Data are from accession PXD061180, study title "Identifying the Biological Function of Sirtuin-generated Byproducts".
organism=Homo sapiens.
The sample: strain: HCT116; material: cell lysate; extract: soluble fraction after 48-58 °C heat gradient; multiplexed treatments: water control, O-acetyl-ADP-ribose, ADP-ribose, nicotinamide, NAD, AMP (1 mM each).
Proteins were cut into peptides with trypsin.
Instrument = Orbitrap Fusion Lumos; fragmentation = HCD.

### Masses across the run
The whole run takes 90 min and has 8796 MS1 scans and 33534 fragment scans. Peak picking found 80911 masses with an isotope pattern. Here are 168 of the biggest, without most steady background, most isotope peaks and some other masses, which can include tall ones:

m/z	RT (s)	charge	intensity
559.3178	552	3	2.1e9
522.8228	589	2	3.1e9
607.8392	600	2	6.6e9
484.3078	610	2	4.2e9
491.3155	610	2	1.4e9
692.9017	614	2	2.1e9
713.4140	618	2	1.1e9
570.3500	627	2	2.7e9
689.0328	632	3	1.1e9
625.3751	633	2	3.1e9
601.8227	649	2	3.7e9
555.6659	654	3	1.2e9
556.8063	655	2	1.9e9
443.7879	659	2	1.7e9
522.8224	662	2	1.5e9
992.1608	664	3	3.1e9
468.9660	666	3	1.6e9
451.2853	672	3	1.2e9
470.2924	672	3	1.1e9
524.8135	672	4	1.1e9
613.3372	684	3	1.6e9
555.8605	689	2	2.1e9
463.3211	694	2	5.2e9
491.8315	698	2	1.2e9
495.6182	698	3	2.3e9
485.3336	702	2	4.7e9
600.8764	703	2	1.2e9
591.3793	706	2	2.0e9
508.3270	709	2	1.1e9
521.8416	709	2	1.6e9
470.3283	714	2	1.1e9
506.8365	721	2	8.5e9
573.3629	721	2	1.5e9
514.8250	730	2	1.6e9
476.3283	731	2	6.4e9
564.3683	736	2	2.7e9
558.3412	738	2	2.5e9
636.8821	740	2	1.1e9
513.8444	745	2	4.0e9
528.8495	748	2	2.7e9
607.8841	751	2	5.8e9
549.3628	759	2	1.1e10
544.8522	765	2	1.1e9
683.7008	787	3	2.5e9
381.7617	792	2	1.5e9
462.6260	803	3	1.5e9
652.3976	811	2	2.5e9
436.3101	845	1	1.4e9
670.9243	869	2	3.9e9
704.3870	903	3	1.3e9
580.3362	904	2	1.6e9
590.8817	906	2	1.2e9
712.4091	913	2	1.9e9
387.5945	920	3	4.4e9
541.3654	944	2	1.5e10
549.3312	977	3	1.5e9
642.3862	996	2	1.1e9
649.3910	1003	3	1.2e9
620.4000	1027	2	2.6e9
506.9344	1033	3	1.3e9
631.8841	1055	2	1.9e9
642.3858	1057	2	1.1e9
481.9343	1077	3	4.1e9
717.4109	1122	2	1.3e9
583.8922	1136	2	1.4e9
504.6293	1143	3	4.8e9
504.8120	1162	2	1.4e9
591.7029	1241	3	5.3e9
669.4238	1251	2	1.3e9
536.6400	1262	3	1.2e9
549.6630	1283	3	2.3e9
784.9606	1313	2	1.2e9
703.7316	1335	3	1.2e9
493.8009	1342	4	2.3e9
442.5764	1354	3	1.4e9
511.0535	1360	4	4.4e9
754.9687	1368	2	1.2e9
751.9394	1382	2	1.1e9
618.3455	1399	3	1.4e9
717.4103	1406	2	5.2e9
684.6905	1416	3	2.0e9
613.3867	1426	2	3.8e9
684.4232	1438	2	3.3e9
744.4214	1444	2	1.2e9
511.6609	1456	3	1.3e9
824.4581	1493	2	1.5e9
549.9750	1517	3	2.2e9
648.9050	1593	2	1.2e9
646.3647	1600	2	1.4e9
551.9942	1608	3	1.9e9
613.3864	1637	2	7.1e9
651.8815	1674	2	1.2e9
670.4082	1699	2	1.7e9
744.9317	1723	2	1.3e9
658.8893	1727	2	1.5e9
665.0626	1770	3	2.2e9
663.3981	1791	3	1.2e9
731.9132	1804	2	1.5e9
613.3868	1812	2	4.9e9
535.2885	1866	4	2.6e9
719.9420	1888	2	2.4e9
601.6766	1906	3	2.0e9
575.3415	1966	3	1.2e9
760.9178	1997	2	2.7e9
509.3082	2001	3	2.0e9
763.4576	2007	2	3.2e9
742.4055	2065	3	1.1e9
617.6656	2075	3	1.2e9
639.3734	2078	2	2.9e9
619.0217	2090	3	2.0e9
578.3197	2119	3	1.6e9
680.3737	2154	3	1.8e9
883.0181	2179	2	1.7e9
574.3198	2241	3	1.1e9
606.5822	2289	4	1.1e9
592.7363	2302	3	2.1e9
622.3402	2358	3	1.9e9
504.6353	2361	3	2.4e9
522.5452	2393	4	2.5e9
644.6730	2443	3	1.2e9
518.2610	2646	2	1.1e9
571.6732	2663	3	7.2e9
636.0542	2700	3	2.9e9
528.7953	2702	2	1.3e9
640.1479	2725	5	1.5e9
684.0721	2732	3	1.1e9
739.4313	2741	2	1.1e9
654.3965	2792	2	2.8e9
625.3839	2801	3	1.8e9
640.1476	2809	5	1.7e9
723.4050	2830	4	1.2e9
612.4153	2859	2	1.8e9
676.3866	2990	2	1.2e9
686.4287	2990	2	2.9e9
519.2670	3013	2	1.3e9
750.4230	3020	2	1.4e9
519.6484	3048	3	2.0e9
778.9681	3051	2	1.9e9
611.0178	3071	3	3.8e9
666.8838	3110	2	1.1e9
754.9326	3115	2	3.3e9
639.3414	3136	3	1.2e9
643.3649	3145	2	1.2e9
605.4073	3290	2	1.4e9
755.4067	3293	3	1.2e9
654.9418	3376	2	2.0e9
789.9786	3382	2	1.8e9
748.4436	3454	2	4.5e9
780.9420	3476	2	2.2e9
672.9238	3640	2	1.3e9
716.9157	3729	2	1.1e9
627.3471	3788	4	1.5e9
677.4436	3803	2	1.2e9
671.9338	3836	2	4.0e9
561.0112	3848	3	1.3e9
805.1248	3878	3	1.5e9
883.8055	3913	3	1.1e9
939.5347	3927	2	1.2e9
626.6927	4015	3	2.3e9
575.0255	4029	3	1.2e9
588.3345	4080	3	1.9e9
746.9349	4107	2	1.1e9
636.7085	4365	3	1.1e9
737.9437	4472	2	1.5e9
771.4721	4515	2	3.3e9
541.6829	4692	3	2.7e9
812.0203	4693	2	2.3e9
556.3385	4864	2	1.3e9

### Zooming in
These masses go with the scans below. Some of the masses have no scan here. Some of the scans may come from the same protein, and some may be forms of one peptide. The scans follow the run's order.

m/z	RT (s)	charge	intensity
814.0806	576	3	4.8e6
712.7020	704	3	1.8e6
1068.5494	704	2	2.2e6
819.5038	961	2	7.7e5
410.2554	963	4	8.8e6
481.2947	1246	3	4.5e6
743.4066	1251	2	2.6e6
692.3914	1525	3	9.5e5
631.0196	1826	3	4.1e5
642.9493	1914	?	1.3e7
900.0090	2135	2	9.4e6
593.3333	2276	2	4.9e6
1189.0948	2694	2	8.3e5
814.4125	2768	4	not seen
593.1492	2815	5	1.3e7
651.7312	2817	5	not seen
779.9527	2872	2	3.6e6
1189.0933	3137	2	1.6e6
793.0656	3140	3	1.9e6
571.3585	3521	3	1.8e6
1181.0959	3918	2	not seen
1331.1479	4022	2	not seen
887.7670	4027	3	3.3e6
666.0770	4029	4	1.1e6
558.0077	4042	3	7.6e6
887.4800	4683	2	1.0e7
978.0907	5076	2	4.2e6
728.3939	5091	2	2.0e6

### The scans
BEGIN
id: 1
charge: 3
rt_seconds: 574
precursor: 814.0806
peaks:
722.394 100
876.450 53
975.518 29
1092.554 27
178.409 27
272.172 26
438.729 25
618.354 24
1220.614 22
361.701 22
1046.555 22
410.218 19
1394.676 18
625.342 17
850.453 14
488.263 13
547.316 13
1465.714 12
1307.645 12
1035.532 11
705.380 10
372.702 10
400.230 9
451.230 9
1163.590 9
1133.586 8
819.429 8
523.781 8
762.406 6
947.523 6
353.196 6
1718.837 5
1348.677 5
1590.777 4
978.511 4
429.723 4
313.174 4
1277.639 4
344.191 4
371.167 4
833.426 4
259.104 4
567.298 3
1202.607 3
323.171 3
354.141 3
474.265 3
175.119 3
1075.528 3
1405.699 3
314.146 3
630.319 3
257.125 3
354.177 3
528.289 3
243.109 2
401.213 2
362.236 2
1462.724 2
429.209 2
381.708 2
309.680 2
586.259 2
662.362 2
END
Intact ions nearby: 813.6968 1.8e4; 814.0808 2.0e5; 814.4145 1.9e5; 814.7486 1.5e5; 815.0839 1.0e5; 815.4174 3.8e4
Leading candidate: (+304.21)-GGGAASGGGVASSGAGGQQPPQQPR, probability 99%
From: Protein Tob2 (TOB2, Q14106)
Assignments: 722.394 -> y6, 876.450 -> b9, 975.518 -> b10, 1092.554 -> y10, 272.172 -> y2, 618.354 -> b5, 1220.614 -> b13, 361.701 -> y6++, 1046.555 -> b11, 1394.676 -> y14, 625.342 -> y5, 850.453 -> y7, 547.316 -> b4, 1465.714 -> y15, 1307.645 -> y13, 1035.532 -> y9, 705.380 -> b6, 400.230 -> y3, 451.230 -> int QQPP, 1163.590 -> y11, 1133.586 -> b12, 819.429 -> b8, 762.406 -> b7, 947.523 -> a10, 1718.837 -> b19, 1348.677 -> b15, 1590.777 -> b18, 978.511 -> y8, 313.174 -> y5++, 1277.639 -> b14, 371.167 -> int GGQQ, 833.426 -> y7-NH3, 259.104 -> int SGGG, 1202.607 -> b13-H2O, 323.171 -> int QPP, 175.119 -> y1, 1075.528 -> y10-NH3, 1405.699 -> b16, 314.146 -> int GQQ, 257.125 -> int QQ, 354.177 -> int QQP, 528.289 -> y4, 243.109 -> int GGQ, 362.236 -> b1, 1462.724 -> b17

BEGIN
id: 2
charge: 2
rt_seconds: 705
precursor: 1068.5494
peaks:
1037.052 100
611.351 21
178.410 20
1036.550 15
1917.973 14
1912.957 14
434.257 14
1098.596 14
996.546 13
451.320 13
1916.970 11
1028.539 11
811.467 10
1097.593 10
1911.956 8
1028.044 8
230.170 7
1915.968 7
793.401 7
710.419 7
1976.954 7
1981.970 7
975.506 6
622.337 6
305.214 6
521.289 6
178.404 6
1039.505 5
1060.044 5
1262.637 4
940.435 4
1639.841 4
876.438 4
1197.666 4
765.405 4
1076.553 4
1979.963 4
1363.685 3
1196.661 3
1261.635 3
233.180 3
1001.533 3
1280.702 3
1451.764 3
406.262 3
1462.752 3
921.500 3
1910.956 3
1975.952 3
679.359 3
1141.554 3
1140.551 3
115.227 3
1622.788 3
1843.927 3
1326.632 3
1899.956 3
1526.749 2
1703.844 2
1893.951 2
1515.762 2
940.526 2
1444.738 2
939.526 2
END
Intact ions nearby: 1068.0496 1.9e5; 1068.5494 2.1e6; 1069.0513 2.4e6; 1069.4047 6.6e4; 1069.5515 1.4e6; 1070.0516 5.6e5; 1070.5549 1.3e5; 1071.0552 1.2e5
Leading candidate: (+304.21)-ESTGNM(+15.99)VTGQTVC(+57.02)K(+304.21), probability 99%
From: Condensin complex subunit 1 (NCAPD2, Q15021)
Assignments: 611.351 -> y2, 1036.550 -> parent-CH4SO++, 434.257 -> b1, 1098.596 -> y7 M+1, 996.546 -> y6, 451.320 -> y1, 811.467 -> y4, 1097.593 -> y7, 793.401 -> b5, 710.419 -> y3, 975.506 -> b7-CH4SO, 622.337 -> b3, 305.214 -> intact tag, 521.289 -> b2, 1039.505 -> b7, 1060.044 -> parent-NH3++, 1262.637 -> b10-CH4SO M+1, 940.435 -> b6, 876.438 -> b6-CH4SO, 1197.666 -> y8 M+1, 765.405 -> a5, 1076.553 -> b8-CH4SO, 1196.661 -> y8, 1261.635 -> b10-CH4SO, 406.262 -> a1, 679.359 -> b4, 1141.554 -> b8 M+1, 1140.551 -> b8, 940.526 -> y5 M+1, 939.526 -> y5

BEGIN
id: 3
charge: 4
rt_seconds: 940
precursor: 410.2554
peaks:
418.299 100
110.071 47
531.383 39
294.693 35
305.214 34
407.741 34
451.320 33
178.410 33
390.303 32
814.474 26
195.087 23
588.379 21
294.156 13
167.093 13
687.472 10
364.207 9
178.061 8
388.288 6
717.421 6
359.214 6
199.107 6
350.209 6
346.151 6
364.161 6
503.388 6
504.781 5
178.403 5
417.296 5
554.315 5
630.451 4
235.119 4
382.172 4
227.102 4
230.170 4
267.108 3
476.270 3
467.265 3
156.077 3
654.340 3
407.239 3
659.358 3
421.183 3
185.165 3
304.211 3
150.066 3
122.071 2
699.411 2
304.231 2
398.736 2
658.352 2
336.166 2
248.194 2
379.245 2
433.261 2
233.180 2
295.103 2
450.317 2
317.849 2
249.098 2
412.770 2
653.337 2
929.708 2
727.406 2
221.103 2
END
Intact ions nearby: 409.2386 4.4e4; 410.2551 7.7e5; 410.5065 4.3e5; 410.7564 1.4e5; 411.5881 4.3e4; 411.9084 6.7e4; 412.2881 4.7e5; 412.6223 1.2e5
Leading candidate: (+304.21)-LLVGHPEHK(+304.21), probability 99%
From: Hsp70-binding protein 1 (HSPBP1, Q9NZL4)
Assignments: 418.299 -> b1, 110.071 -> imm(H), 531.383 -> b2, 294.693 -> y2++, 305.214 -> intact tag, 407.741 -> y4++, 451.320 -> y1, 390.303 -> a1, 814.474 -> y4, 195.087 -> int GH, 588.379 -> y2, 294.156 -> int VGH, 167.093 -> int GH-CO, 687.472 -> b4, 717.421 -> y3, 359.214 -> y3++, 199.107 -> int PE-CO, 350.209 -> y3-H2O++, 346.151 -> int HPE-H2O, 364.161 -> int HPE, 503.388 -> a2, 504.781 -> y6++, 554.315 -> y7++, 630.451 -> b3, 235.119 -> int HP, 227.102 -> int PE, 267.108 -> int EH, 476.270 -> y5++, 467.265 -> y5-H2O++, 407.239 -> int LVGH, 421.183 -> int GHPE, 699.411 -> y3-H2O, 398.736 -> y4-H2O++, 317.849 -> y5+++, 249.098 -> int EH-H2O, 412.770 -> b5++

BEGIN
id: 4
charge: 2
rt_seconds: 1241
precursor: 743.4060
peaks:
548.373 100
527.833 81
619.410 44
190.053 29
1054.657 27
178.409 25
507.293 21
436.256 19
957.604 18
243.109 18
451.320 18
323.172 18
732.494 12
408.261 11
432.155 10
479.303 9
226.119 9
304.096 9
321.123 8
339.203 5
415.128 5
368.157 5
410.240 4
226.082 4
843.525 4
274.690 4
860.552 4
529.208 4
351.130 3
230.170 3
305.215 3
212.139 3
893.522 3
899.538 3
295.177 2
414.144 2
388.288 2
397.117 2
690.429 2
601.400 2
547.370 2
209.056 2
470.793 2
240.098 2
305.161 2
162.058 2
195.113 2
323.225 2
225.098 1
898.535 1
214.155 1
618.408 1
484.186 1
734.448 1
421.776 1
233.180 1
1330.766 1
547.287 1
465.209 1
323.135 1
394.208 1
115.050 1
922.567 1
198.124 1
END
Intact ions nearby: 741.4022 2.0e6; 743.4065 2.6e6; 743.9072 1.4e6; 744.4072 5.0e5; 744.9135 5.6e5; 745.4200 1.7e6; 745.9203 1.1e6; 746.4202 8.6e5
Leading candidate: (+42.01)-M(+15.99)NQPPQIAPK(+304.21), probability 99%
From: Eukaryotic translation initiation factor 4 gamma 1 (EIF4G1, Q04637)
Assignments: 548.373 -> y2, 527.833 -> y7++, 619.410 -> y3, 190.053 -> b1, 1054.657 -> y7, 507.293 -> int PPQIA, 436.256 -> int PPQI, 957.604 -> y6, 243.109 -> int NQ, 451.320 -> y1, 323.172 -> int QPP, 732.494 -> y4, 432.155 -> b3, 479.303 -> y6++, 226.119 -> int QP, 304.096 -> b2, 339.203 -> int PQI, 415.128 -> b3-NH3, 368.157 -> b3-CH4SO, 410.240 -> int PQIA, 843.525 -> y5-NH3, 860.552 -> y5, 529.208 -> b4, 305.215 -> intact tag, 414.144 -> b3-H2O, 601.400 -> y3-H2O, 470.793 -> y6-NH3++, 240.098 -> b2-CH4SO, 162.058 -> a1, 195.113 -> int PP, 465.209 -> b4-CH4SO, 198.124 -> int QP-CO

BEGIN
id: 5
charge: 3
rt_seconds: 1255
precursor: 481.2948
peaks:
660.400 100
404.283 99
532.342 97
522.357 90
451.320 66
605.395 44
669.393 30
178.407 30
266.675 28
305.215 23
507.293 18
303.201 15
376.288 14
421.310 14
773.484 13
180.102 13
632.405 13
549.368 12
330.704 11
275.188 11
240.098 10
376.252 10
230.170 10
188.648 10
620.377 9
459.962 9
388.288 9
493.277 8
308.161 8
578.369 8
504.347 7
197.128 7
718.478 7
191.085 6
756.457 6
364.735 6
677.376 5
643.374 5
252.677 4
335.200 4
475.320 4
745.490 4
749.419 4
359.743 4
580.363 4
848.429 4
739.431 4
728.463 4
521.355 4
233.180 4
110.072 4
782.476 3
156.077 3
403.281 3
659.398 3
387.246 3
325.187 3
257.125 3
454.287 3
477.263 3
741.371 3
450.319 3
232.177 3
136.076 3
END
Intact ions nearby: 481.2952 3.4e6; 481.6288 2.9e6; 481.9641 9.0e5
Leading candidate: (+304.21)-VQQLM(+15.99)AK(+304.21), probability 99%
From: Eukaryotic translation initiation factor 4 gamma 1 (EIF4G1, Q04637)
Assignments: 660.400 -> b3, 404.283 -> b1, 532.342 -> b2, 522.357 -> y2, 451.320 -> y1, 605.395 -> y3-CH4SO, 669.393 -> y3, 305.215 -> intact tag, 303.201 -> y3-CH4SO++, 376.288 -> a1, 773.484 -> b4, 632.405 -> a3, 459.962 -> parent-CH4SO+++, 504.347 -> a2, 718.478 -> y4-CH4SO, 756.457 -> b4-NH3, 643.374 -> b3-NH3, 335.200 -> y3++, 745.490 -> a4, 782.476 -> y4, 257.125 -> int QQ

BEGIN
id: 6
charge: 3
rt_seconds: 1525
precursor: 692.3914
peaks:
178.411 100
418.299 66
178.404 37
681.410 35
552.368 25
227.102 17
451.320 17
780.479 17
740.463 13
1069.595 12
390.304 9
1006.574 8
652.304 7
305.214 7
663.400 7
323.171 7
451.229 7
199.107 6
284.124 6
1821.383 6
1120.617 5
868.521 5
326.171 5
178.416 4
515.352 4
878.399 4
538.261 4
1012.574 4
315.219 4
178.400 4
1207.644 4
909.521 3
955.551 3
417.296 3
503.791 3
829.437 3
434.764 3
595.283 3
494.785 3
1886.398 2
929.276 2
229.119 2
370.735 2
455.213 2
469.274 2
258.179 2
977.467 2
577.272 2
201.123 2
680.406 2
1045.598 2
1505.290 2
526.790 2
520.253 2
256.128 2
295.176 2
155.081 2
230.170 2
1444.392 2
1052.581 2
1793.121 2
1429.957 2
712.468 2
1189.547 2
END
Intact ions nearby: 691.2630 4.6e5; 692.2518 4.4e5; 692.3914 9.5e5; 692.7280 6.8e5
Leading candidate: (+304.21)-LPPQQSGGPEVETK(+304.21), probability 99%
From: CBP80/20-dependent translation initiation factor (CTIF, O43310)
Assignments: 418.299 -> b1, 681.410 -> y3, 552.368 -> y2, 227.102 -> int PE, 451.320 -> y1, 780.479 -> y4, 740.463 -> b4, 1069.595 -> b8, 390.304 -> a1, 1006.574 -> y6, 305.214 -> intact tag, 663.400 -> y3-H2O, 323.171 -> int PPQ, 451.229 -> int PPQQ, 199.107 -> int PE-CO, 284.124 -> int GPE, 1120.617 -> y8, 868.521 -> b5, 326.171 -> int PEV, 515.352 -> b2, 538.261 -> int PPQQS, 1012.574 -> b7, 1207.644 -> y9, 909.521 -> y5, 955.551 -> b6, 503.791 -> y6++, 829.437 -> y13++, 595.283 -> int PPQQSG, 494.785 -> y6-H2O++, 229.119 -> int EV, 455.213 -> int PEVE, 201.123 -> int EV-CO, 155.081 -> int GP, 712.468 -> a4

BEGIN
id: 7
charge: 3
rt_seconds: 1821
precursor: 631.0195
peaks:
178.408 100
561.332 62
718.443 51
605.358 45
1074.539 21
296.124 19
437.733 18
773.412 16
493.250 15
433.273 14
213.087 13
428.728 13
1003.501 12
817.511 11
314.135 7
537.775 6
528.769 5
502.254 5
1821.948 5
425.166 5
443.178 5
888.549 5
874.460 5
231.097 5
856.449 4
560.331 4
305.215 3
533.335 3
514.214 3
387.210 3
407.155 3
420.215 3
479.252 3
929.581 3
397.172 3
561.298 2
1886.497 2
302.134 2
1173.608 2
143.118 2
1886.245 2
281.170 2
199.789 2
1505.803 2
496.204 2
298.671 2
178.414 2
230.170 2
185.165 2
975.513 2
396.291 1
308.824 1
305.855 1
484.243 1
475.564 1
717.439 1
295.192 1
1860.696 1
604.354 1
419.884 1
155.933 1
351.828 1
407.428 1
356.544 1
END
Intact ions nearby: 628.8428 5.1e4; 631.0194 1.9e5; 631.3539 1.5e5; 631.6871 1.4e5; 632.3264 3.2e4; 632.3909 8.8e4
Leading candidate: (+304.21)-QQPDTEAVLN(-17.03)GK(+304.21), probability 75%
From: Methylosome subunit pICln (CLNS1A, P54105), if the peptide is right
Assignments: 561.332 -> b2, 718.443 -> y4, 605.358 -> y3, 1074.539 -> b7, 296.124 -> int PDT-H2O, 773.412 -> b4, 433.273 -> b1, 213.087 -> int PD, 1003.501 -> b6, 817.511 -> y5, 314.135 -> int PDT, 443.178 -> int PDTE, 888.549 -> y6, 874.460 -> b5, 231.097 -> int TE, 856.449 -> b5-H2O, 305.215 -> intact tag, 533.335 -> a2, 514.214 -> int PDTEA, 302.134 -> int TEA, 1173.608 -> b8, 975.513 -> a6

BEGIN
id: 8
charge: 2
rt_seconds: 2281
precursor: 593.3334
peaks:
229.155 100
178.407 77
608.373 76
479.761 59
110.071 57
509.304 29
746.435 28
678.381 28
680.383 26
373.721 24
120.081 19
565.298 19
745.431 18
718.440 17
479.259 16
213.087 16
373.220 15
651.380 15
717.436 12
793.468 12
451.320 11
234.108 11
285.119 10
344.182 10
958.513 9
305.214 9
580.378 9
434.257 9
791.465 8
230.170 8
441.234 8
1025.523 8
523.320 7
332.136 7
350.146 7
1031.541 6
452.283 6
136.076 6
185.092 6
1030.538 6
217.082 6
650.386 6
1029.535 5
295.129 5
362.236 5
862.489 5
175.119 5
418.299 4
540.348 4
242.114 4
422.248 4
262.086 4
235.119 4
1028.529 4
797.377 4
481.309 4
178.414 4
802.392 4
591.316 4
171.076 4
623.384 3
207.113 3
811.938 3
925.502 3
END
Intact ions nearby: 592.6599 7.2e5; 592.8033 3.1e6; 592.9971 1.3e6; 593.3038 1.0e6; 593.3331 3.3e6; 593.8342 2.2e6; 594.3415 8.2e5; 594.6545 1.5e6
Leading candidate: (+304.21)-GFVHPDPL, probability 98%
From: Condensin complex subunit 1 (NCAPD2, Q15021)
Assignments: 229.155 -> y2, 608.373 -> b3, 110.071 -> imm(H), 509.304 -> b2, 120.081 -> imm(F), 745.431 -> b4, 479.259 -> b6++, 373.220 -> b4++, 717.436 -> a4, 344.182 -> y3, 305.214 -> intact tag, 580.378 -> a3, 441.234 -> y4, 350.146 -> int HPD, 362.236 -> b1, 481.309 -> a2

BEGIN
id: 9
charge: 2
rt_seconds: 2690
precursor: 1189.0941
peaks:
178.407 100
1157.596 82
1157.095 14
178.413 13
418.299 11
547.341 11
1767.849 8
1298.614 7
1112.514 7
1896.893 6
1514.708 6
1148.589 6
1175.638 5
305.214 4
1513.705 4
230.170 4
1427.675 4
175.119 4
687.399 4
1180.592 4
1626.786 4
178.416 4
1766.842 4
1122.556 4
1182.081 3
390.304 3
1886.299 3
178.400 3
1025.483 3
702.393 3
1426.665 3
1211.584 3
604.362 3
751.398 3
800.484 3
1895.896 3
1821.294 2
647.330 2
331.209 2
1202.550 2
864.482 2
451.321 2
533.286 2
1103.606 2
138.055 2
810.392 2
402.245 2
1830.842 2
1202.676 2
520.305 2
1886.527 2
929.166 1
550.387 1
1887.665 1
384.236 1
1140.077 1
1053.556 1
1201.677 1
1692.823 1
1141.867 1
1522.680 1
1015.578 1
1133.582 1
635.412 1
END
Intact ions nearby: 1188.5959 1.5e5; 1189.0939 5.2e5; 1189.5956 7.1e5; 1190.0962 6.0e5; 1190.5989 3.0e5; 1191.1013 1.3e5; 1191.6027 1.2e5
Leading candidate: (+304.21)-LEGM(+15.99)LSQSVSSQYNMAGVR, probability 99%
From: Methylosome subunit pICln (CLNS1A, P54105)
Assignments: 1157.095 -> parent-CH4SO++, 418.299 -> b1, 547.341 -> b2, 1767.849 -> y17-CH4SO M+1, 1298.614 -> y12, 1112.514 -> y10, 1514.708 -> y14 M+1, 1148.589 -> b8-H2O, 305.214 -> intact tag, 1513.705 -> y14, 1427.675 -> y13 M+1, 175.119 -> y1, 687.399 -> b4-CH4SO, 1626.786 -> y15, 1766.842 -> y17-CH4SO, 390.304 -> a1, 1025.483 -> y9, 1426.665 -> y13, 1211.584 -> y11, 604.362 -> b3, 751.398 -> b4, 800.484 -> b5-CH4SO, 1895.896 -> y18-CH4SO, 647.330 -> y6, 331.209 -> y3, 864.482 -> b5, 533.286 -> y5, 810.392 -> y7, 402.245 -> y4, 1830.842 -> y17, 1202.676 -> b9-CH4SO M+1, 384.236 -> y4-H2O, 1201.677 -> b9-CH4SO, 1015.578 -> b7-CH4SO

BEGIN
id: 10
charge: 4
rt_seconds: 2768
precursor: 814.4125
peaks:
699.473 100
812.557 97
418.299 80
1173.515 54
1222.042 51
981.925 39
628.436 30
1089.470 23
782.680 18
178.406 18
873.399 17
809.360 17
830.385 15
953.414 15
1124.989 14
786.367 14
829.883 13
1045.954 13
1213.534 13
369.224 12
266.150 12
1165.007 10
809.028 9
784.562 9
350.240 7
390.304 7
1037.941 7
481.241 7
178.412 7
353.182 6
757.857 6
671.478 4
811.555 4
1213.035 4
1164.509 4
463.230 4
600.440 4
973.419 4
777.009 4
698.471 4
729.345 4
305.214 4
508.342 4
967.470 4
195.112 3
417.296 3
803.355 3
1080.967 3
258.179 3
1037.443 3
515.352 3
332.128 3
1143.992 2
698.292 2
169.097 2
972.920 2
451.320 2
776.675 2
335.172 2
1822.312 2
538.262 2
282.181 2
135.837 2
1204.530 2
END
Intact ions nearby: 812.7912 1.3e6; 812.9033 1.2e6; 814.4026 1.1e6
Leading candidate: (+304.21)-LPLALPPASQGC(+57.02)SSGGGGGGSSAGGSGNSRPPR, probability 99%
From: Hsp70-binding protein 1 (HSPBP1, Q9NZL4)
Assignments: 699.473 -> b4, 812.557 -> b5, 418.299 -> b1, 1173.515 -> y27++, 1222.042 -> y28++, 981.925 -> y23++, 628.436 -> b3, 1089.470 -> y25++, 782.680 -> y27+++, 873.399 -> y21++, 830.385 -> y20++ M+1, 953.414 -> y22++, 1124.989 -> y26++, 786.367 -> y19++, 829.883 -> y20++, 1045.954 -> y24++, 1213.534 -> y28-NH3++, 369.224 -> y3, 266.150 -> int PPA, 1165.007 -> y27-NH3++, 784.562 -> a5, 390.304 -> a1, 481.241 -> int PPASQ, 353.182 -> int PPAS, 757.857 -> y18++, 671.478 -> a4, 1213.035 -> y28-H2O++, 1164.509 -> y27-H2O++, 600.440 -> a3, 973.419 -> y23-NH3++, 729.345 -> y17++, 305.214 -> intact tag, 967.470 -> y10-NH3, 195.112 -> int PP, 1080.967 -> y25-NH3++, 1037.443 -> y24-NH3++, 515.352 -> b2, 169.097 -> int PA, 972.920 -> y23-H2O++, 538.262 -> int PPASQG, 282.181 -> int PLA

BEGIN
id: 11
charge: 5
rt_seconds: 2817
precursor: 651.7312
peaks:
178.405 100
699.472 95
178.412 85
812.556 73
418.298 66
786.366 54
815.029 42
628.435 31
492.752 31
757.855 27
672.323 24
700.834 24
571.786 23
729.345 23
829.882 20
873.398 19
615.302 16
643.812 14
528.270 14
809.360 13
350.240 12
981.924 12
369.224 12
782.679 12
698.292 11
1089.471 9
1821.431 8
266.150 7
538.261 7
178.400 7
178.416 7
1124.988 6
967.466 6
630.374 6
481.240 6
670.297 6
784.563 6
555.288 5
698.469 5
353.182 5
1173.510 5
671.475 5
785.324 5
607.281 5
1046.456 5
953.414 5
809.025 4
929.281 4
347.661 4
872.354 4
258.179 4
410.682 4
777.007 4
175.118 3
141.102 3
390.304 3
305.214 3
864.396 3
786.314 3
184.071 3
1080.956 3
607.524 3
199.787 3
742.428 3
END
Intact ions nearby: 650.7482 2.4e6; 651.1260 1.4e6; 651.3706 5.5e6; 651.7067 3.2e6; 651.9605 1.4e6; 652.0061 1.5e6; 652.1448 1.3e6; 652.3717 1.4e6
Same neutral mass as scan 10, at another charge. The peaks in common include that scan's y20++, y21++, y22++, y23++, y25++, y26++, y27++ and y27+++.
Leading candidate: (+304.21)-LPLALPPASQGC(+57.02)SSGGGGGGSSAGGSGNSRPPR, probability 99%
From: Hsp70-binding protein 1 (HSPBP1, Q9NZL4)
Assignments: 699.472 -> b4, 812.556 -> b5, 418.298 -> b1, 786.366 -> y19++, 815.029 -> y28+++, 628.435 -> b3, 492.752 -> y10++, 757.855 -> y18++, 672.323 -> y15++, 700.834 -> y16++, 571.786 -> y12++, 729.345 -> y17++, 829.882 -> y20++, 873.398 -> y21++, 615.302 -> y13++, 643.812 -> y14++, 528.270 -> y11++, 981.924 -> y23++, 369.224 -> y3, 782.679 -> y27+++, 1089.471 -> y25++, 266.150 -> int PPA, 538.261 -> int PPASQG, 1124.988 -> y26++, 967.466 -> y10-NH3, 481.240 -> int PPASQ, 784.563 -> a5, 353.182 -> int PPAS, 1173.510 -> y27++, 671.475 -> a4, 953.414 -> y22++, 175.118 -> y1, 390.304 -> a1, 305.214 -> intact tag, 864.396 -> y21-H2O++, 1080.956 -> y25-NH3++

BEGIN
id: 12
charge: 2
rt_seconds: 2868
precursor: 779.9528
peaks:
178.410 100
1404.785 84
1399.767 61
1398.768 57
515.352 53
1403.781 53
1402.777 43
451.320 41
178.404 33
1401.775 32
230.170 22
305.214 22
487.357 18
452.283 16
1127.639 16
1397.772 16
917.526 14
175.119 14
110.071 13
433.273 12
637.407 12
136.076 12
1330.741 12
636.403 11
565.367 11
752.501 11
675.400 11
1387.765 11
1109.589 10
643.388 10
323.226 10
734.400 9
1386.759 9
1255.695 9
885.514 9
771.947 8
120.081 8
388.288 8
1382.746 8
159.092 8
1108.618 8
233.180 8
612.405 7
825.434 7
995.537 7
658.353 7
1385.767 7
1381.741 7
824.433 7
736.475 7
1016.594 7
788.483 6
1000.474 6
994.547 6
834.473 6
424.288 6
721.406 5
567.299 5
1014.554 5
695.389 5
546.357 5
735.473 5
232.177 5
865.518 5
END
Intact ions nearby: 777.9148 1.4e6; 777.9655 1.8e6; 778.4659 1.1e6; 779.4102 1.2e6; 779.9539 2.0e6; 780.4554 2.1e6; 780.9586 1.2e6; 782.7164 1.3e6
Leading candidate: (+304.21)-FLAVEEDK(+304.21), probability 70%
From: Calcium homeostasis endoplasmic reticulum protein (CHERP, Q8IWX8), if the peptide is right
Assignments: 451.320 -> y1, 305.214 -> intact tag, 452.283 -> b1, 636.403 -> b3, 565.367 -> b2, 120.081 -> imm(F), 824.433 -> y4, 994.547 -> y6, 424.288 -> a1, 695.389 -> y3, 735.473 -> b4

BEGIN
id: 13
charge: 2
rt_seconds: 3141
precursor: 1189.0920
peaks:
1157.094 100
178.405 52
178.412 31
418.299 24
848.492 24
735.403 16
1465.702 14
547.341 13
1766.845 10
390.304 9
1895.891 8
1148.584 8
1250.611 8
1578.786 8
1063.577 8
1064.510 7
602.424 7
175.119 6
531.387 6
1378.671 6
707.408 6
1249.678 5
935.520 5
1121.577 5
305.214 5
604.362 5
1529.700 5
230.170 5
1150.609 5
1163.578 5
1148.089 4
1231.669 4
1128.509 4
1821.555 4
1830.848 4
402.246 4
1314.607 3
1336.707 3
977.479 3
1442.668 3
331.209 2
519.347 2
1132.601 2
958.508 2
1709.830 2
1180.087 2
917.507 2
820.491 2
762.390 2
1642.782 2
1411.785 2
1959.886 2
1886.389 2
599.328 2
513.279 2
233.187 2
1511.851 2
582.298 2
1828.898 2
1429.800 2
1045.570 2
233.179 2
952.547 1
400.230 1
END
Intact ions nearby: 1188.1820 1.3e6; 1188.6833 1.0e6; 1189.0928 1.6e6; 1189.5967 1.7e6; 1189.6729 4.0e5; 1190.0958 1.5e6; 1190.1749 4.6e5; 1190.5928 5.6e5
Same precursor as scan 9, but 8 min later. A modification may sit on another residue here, which would move the fragments between the two sites. The peaks in common include scan 9's b1, b2, b3, y1, y3, y4 and y17.
Leading candidate: (+304.21)-LEGMLSQSVSSQYNM(+15.99)AGVR, probability 99%
From: Methylosome subunit pICln (CLNS1A, P54105)
Assignments: 1157.094 -> parent-CH4SO++, 418.299 -> b1, 848.492 -> b5, 735.403 -> b4, 1465.702 -> y14-CH4SO, 547.341 -> b2, 1766.845 -> y17-CH4SO, 390.304 -> a1, 1895.891 -> y18-CH4SO, 1250.611 -> y12-CH4SO, 1578.786 -> y15-CH4SO, 1063.577 -> b7, 1064.510 -> y10-CH4SO, 175.119 -> y1, 1378.671 -> y13-CH4SO, 707.408 -> a4, 1249.678 -> b9, 935.520 -> b6, 305.214 -> intact tag, 604.362 -> b3, 1529.700 -> y14, 1150.609 -> b8, 1163.578 -> y11-CH4SO, 1231.669 -> b9-H2O, 1128.509 -> y10, 1830.848 -> y17, 402.246 -> y4, 1314.607 -> y12, 1336.707 -> b10, 977.479 -> y9-CH4SO, 1442.668 -> y13, 331.209 -> y3, 519.347 -> a2, 1132.601 -> b8-H2O, 1709.830 -> y16-CH4SO, 1180.087 -> parent-H2O++, 917.507 -> b6-H2O, 820.491 -> a5, 762.390 -> y7-CH4SO, 1642.782 -> y15, 1959.886 -> y18, 599.328 -> y6-CH4SO, 1828.898 -> b14, 1045.570 -> b7-H2O

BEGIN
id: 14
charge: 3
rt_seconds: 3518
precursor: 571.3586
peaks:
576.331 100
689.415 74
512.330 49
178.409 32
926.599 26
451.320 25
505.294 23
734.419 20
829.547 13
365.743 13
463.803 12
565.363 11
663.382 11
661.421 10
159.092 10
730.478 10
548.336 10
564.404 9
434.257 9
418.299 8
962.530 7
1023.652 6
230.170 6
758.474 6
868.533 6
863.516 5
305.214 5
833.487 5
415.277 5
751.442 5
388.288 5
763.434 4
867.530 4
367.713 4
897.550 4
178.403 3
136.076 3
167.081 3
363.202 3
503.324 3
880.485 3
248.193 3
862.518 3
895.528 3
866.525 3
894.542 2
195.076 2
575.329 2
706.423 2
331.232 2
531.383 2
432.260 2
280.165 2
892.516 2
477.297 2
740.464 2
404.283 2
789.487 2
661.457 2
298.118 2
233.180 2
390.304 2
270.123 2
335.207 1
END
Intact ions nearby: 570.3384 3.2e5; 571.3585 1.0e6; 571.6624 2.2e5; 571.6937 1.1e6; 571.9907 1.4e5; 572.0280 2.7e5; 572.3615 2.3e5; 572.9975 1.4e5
Leading candidate: (+304.21)-EAALPPVS(-18.01)PLK(+304.21), probability 90%
From: Eukaryotic translation initiation factor 4 gamma 1 (EIF4G1, Q04637)
Assignments: 576.331 -> b3, 689.415 -> b4, 512.330 -> y7++, 926.599 -> y6, 451.320 -> y1, 505.294 -> b2, 829.547 -> y5, 365.743 -> y4++, 463.803 -> y6++, 661.421 -> a4, 730.478 -> y4, 548.336 -> a3, 564.404 -> y2, 434.257 -> b1, 1023.652 -> y7, 305.214 -> intact tag, 415.277 -> y5++, 167.081 -> int S(-18.01)P, 363.202 -> int PPVS(-18.01), 503.324 -> y7-H2O++, 331.232 -> y3++, 280.165 -> int S(-18.01)PL, 477.297 -> a2, 661.457 -> y3

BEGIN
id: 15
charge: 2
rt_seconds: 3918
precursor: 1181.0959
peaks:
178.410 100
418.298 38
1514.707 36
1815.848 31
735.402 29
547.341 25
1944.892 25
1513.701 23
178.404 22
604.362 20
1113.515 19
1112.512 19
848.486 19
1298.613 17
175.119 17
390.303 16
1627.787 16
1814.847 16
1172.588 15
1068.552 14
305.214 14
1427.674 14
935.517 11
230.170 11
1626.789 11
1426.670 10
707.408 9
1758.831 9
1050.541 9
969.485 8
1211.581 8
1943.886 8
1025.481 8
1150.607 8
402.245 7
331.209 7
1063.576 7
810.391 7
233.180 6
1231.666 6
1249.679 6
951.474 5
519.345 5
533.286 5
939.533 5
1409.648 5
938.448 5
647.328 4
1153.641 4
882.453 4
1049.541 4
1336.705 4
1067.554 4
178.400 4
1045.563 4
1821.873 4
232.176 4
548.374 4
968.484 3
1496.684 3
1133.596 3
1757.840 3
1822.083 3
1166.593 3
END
Against scan 13, the neutral mass is about 15.99 Da lighter. Recurring here: scan 13's b6, b7, b8, b9, b10, y1, y3 and y4. Shifted by that mass: scan 13's y10 to 1112.512, y12 to 1298.613, y13 to 1426.670, y14 to 1513.701, y15 to 1626.789.
Leading candidate: (+304.21)-LEGMLSQSVSSQYNMAGVR, probability 99%
From: Methylosome subunit pICln (CLNS1A, P54105)
Assignments: 418.298 -> b1, 1514.707 -> y14 M+1, 1815.848 -> y17 M+1, 735.402 -> b4, 547.341 -> b2, 1513.701 -> y14, 604.362 -> b3, 1113.515 -> y10 M+1, 1112.512 -> y10, 848.486 -> b5, 1298.613 -> y12, 175.119 -> y1, 390.303 -> a1, 1627.787 -> y15 M+1, 1814.847 -> y17, 1172.588 -> parent-NH3++, 305.214 -> intact tag, 1427.674 -> y13 M+1, 935.517 -> b6, 1626.789 -> y15, 1426.670 -> y13, 707.408 -> a4, 1211.581 -> y11, 1943.886 -> y18, 1025.481 -> y9, 1150.607 -> b8, 402.245 -> y4, 331.209 -> y3, 1063.576 -> b7, 810.391 -> y7, 1231.666 -> b9-H2O, 1249.679 -> b9, 519.345 -> a2, 533.286 -> y5, 1409.648 -> y13-NH3, 938.448 -> y8, 647.328 -> y6, 1336.705 -> b10, 1045.563 -> b7-H2O, 1496.684 -> y14-NH3, 1757.840 -> y16

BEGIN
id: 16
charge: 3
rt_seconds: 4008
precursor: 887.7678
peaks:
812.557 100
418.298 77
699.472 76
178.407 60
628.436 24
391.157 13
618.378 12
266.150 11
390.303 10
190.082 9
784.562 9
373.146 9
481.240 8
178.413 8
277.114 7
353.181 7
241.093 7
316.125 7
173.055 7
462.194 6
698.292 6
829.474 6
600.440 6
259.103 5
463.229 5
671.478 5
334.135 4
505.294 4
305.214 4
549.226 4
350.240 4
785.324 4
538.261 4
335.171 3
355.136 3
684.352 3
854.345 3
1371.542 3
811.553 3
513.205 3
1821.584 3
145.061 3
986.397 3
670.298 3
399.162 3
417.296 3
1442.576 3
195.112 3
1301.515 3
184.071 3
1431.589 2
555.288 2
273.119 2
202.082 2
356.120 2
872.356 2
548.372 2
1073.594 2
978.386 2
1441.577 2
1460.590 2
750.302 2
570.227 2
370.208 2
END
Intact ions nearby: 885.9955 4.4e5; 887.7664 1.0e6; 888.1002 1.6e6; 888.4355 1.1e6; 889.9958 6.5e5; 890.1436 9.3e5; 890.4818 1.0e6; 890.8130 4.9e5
Relative to scan 11, the neutral mass is about 593.34 Da lighter. Recurring here: scan 11's b1, b3, b4 and b5.
Leading candidate: (+304.21)-LPLALPPASQGC(+57.02)SSGGGGGGSSAGGSGN, probability 90%
From: Hsp70-binding protein 1 (HSPBP1, Q9NZL4)
Assignments: 812.557 -> b5, 418.298 -> b1, 699.472 -> b4, 628.436 -> b3, 391.157 -> y5, 266.150 -> int PPA, 390.303 -> a1, 190.082 -> y2, 784.562 -> a5, 373.146 -> y5-H2O, 481.240 -> int PPASQ, 277.114 -> y3, 353.181 -> int PPAS, 316.125 -> y4-H2O, 173.055 -> y2-NH3, 462.194 -> y6, 600.440 -> a3, 259.103 -> y3-H2O, 671.478 -> a4, 334.135 -> y4, 305.214 -> intact tag, 549.226 -> y7, 538.261 -> int PPASQG, 145.061 -> int SG, 195.112 -> int PP, 184.071 -> int SGG-H2O, 273.119 -> int SQG, 202.082 -> int SGG, 978.386 -> y14, 750.302 -> y10

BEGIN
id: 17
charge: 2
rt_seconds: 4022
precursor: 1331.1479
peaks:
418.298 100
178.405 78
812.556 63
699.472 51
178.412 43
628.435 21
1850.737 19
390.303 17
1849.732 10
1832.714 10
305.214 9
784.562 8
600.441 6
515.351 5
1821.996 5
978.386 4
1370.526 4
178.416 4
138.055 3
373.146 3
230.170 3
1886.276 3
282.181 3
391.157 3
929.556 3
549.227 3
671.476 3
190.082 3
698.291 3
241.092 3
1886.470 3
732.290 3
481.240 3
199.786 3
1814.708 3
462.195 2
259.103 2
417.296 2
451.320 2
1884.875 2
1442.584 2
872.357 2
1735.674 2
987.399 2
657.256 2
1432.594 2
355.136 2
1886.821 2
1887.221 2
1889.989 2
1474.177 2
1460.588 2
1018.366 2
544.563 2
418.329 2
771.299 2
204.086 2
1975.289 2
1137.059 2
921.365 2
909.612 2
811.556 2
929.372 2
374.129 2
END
Same neutral mass as scan 16, in a different charge state and at about the same time. The peaks in common include that scan's b3, b4, b5, y2, y5, y6, y7 and y14.
Leading candidate: (+304.21)-LPLALPPASQGC(+57.02)SSGGGGGGSSAGGSGN, probability 90%
From: Hsp70-binding protein 1 (HSPBP1, Q9NZL4)
Assignments: 418.298 -> b1, 812.556 -> b5, 699.472 -> b4, 628.435 -> b3, 1850.737 -> y23 M+1, 390.303 -> a1, 1849.732 -> y23, 1832.714 -> y23-NH3, 305.214 -> intact tag, 784.562 -> a5, 600.441 -> a3, 515.351 -> b2, 978.386 -> y14, 373.146 -> y5-H2O, 282.181 -> int PLA, 391.157 -> y5, 549.227 -> y7, 671.476 -> a4, 190.082 -> y2, 732.290 -> y10-H2O, 481.240 -> int PPASQ, 462.195 -> y6, 259.103 -> y3-H2O, 921.365 -> y13, 909.612 -> b6, 374.129 -> y5-NH3

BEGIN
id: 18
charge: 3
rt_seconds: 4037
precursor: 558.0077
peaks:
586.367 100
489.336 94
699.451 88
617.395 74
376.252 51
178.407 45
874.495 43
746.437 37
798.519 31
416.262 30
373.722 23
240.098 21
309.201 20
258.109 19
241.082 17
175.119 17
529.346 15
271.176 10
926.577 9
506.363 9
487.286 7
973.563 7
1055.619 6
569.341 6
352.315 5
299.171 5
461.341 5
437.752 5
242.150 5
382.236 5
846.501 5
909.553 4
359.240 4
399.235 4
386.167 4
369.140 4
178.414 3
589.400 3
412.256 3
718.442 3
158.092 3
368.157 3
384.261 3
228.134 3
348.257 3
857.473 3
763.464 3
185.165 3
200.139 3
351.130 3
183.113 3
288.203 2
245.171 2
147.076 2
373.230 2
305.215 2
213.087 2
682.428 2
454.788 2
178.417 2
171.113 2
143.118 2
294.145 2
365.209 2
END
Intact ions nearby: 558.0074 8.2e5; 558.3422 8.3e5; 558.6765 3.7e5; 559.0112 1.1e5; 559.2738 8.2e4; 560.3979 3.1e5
Leading candidate: (+304.21)-AIQEQVLGLGALR, probability 99%
From: Hsp70-binding protein 1 (HSPBP1, Q9NZL4)
Assignments: 586.367 -> y6, 489.336 -> b2, 699.451 -> y7, 617.395 -> b3, 376.252 -> b1, 874.495 -> b5, 746.437 -> b4, 798.519 -> y8, 416.262 -> y4, 240.098 -> int QE-H2O, 258.109 -> int QE, 175.119 -> y1, 529.346 -> y5, 271.176 -> y2-NH3, 926.577 -> y9, 973.563 -> b6, 1055.619 -> y10, 569.341 -> y6-NH3, 299.171 -> int GLGA, 461.341 -> a2, 242.150 -> int IQ, 846.501 -> a5, 909.553 -> y9-NH3, 359.240 -> y3, 399.235 -> y4-NH3, 386.167 -> int QEQ, 589.400 -> a3, 718.442 -> a4, 158.092 -> y1-NH3, 368.157 -> int QEQ-H2O, 228.134 -> int QV, 348.257 -> a1, 857.473 -> b5-NH3, 200.139 -> int QV-CO, 288.203 -> y2, 305.215 -> intact tag, 682.428 -> y7-NH3, 171.113 -> int LG, 143.118 -> int LG-CO

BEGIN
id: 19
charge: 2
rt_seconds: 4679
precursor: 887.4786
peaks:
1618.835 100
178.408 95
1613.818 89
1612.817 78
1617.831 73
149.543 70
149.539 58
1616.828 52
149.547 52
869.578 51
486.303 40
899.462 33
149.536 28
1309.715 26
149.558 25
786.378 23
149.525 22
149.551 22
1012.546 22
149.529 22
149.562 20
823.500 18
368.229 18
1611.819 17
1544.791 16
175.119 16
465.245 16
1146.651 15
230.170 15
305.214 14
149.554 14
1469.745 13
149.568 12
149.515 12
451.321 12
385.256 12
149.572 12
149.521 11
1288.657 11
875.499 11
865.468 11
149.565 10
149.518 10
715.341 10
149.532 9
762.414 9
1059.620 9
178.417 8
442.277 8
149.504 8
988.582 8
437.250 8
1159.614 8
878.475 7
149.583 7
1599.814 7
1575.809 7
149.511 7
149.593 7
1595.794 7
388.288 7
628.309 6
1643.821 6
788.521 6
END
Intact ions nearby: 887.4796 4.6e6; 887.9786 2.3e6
Leading candidate: (+304.21)-C(+57.02)YSAIIFETPLR, probability 99%
From: Eukaryotic translation initiation factor 4 gamma 1 (EIF4G1, Q04637)
Assignments: 486.303 -> y4, 899.462 -> b5, 1309.715 -> y11, 786.378 -> b4, 1012.546 -> b6, 368.229 -> y3-NH3, 175.119 -> y1, 465.245 -> b1, 1146.651 -> y10, 305.214 -> intact tag, 385.256 -> y3, 1288.657 -> b8, 875.499 -> y7, 715.341 -> b3, 762.414 -> y6, 1059.620 -> y9, 988.582 -> y8, 437.250 -> a1, 1159.614 -> b7, 878.475 -> parent-H2O++, 628.309 -> b2

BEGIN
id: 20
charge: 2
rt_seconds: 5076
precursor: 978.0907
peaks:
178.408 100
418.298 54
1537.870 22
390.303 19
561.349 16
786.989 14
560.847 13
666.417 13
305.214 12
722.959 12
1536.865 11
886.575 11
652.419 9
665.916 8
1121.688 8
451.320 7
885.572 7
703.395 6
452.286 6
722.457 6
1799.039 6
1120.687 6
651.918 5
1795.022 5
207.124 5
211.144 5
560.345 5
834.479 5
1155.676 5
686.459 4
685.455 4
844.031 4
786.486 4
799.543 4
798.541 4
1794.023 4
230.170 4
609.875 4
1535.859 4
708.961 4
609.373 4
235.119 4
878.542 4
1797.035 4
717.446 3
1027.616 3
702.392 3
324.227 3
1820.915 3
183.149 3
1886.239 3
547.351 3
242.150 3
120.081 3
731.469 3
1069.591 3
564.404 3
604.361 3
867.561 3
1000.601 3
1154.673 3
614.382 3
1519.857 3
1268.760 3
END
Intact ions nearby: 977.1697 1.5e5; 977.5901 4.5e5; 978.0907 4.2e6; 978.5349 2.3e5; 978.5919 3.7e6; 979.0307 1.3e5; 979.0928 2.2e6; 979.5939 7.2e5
Leading candidate: (+304.21)-IIATVLMTEDIK(+304.21), probability 90%
From: Eukaryotic translation initiation factor 4 gamma 1 (EIF4G1, Q04637)
Assignments: 418.298 -> b1, 1537.870 -> y11, 390.303 -> a1, 305.214 -> intact tag, 451.320 -> y1, 685.455 -> b4-H2O, 564.404 -> y2, 1519.857 -> y11-H2O

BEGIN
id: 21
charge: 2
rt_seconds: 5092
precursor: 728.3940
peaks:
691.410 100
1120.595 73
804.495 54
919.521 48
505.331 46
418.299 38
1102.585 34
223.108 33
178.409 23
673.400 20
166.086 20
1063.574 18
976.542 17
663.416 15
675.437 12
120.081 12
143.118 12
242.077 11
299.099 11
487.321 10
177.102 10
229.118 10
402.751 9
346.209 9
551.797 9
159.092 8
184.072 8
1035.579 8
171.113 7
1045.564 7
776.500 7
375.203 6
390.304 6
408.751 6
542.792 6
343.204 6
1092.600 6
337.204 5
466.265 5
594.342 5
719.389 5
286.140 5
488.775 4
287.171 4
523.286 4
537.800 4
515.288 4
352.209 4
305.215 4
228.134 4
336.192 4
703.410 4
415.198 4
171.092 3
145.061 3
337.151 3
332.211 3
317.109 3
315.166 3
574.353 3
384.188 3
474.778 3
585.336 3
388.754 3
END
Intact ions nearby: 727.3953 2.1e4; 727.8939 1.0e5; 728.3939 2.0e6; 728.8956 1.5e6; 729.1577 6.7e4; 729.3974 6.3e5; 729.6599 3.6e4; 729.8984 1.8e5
Leading candidate: (+304.21)-LSWLDGSGLGF, probability 99%
From: Methylosome subunit pICln (CLNS1A, P54105)
Assignments: 691.410 -> b3, 1120.595 -> b8, 804.495 -> b4, 919.521 -> b5, 505.331 -> b2, 418.299 -> b1, 1102.585 -> b8-H2O, 223.108 -> y2, 673.400 -> b3-H2O, 166.086 -> y1, 1063.574 -> b7, 976.542 -> b6, 663.416 -> a3, 120.081 -> imm(F), 143.118 -> int GL-CO, 487.321 -> b2-H2O, 229.118 -> int LD, 159.092 -> imm(W), 1035.579 -> a7, 171.113 -> int GL, 1045.564 -> b7-H2O, 776.500 -> a4, 375.203 -> y4-H2O, 390.304 -> a1, 1092.600 -> a8, 719.389 -> parent-H2O++, 286.140 -> int LDG, 305.215 -> intact tag, 228.134 -> int GLG, 336.192 -> y3, 415.198 -> int WLD, 145.061 -> int GS, 317.109 -> int DGSG, 315.166 -> int GSGL

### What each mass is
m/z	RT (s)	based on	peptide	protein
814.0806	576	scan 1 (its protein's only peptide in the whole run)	(+304.21)-GGGAASGGGVASSGAGGQQPPQQPR	TOB2 (rests on one peptide)
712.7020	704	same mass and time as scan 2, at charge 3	(+304.21)-ESTGNM(+15.99)VTGQTVC(+57.02)K(+304.21)	NCAPD2
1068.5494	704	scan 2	(+304.21)-ESTGNM(+15.99)VTGQTVC(+57.02)K(+304.21)	NCAPD2
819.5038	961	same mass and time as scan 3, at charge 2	(+304.21)-LLVGHPEHK(+304.21)	HSPBP1
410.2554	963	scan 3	(+304.21)-LLVGHPEHK(+304.21)	HSPBP1
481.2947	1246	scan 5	(+304.21)-VQQLM(+15.99)AK(+304.21)	EIF4G1
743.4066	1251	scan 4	(+42.01)-M(+15.99)NQPPQIAPK(+304.21)	EIF4G1
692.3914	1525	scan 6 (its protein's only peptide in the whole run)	(+304.21)-LPPQQSGGPEVETK(+304.21)	CTIF (rests on one peptide)
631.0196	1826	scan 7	(+304.21)-QQPDTEAVLN(-17.03)GK(+304.21) (uncertain)	CLNS1A, if the peptide is right
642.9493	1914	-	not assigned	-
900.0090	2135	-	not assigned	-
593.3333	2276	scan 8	(+304.21)-GFVHPDPL	NCAPD2
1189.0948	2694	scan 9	(+304.21)-LEGM(+15.99)LSQSVSSQYNMAGVR	CLNS1A
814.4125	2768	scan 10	(+304.21)-LPLALPPASQGC(+57.02)SSGGGGGGSSAGGSGNSRPPR	HSPBP1
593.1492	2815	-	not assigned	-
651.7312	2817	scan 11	(+304.21)-LPLALPPASQGC(+57.02)SSGGGGGGSSAGGSGNSRPPR	HSPBP1
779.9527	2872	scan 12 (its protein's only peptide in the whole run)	(+304.21)-FLAVEEDK(+304.21) (uncertain)	CHERP, if the peptide is right (rests on one peptide)
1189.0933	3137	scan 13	(+304.21)-LEGMLSQSVSSQYNM(+15.99)AGVR	CLNS1A
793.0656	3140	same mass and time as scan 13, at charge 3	(+304.21)-LEGMLSQSVSSQYNM(+15.99)AGVR	CLNS1A
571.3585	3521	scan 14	(+304.21)-EAALPPVS(-18.01)PLK(+304.21)	EIF4G1
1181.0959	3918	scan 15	(+304.21)-LEGMLSQSVSSQYNMAGVR	CLNS1A
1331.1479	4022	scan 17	(+304.21)-LPLALPPASQGC(+57.02)SSGGGGGGSSAGGSGN	HSPBP1
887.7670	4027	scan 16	(+304.21)-LPLALPPASQGC(+57.02)SSGGGGGGSSAGGSGN	HSPBP1
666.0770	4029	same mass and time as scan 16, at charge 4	(+304.21)-LPLALPPASQGC(+57.02)SSGGGGGGSSAGGSGN	HSPBP1
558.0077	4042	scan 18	(+304.21)-AIQEQVLGLGALR	HSPBP1
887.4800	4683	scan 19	(+304.21)-C(+57.02)YSAIIFETPLR	EIF4G1
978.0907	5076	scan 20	(+304.21)-IIATVLMTEDIK(+304.21)	EIF4G1
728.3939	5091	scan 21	(+304.21)-LSWLDGSGLGF	CLNS1A

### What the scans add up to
- Scans 2 and 8: 2 peptides of Condensin complex subunit 1 (NCAPD2, Q15021). These scans cover residues 584-597 and 856-863 of its 1401 residues.
- Scans 3, 10, 11, 16, 17 and 18: 4 peptides of Hsp70-binding protein 1 (HSPBP1, Q9NZL4). These scans cover residues 11-43, 178-190 and 257-265 of its 359 residues.
- Scans 4, 5, 14, 19 and 20: 5 peptides of Eukaryotic translation initiation factor 4 gamma 1 (EIF4G1, Q04637). These scans cover residues 165-174, 715-726, 1020-1026, 1224-1234 and 1487-1498 of its 1599 residues.
- Scans 9, 13, 15 and 21: 2 peptides of Methylosome subunit pICln (CLNS1A, P54105). These scans cover residues 44-54 and 188-206 of its 237 residues. Scan 7 may belong here too.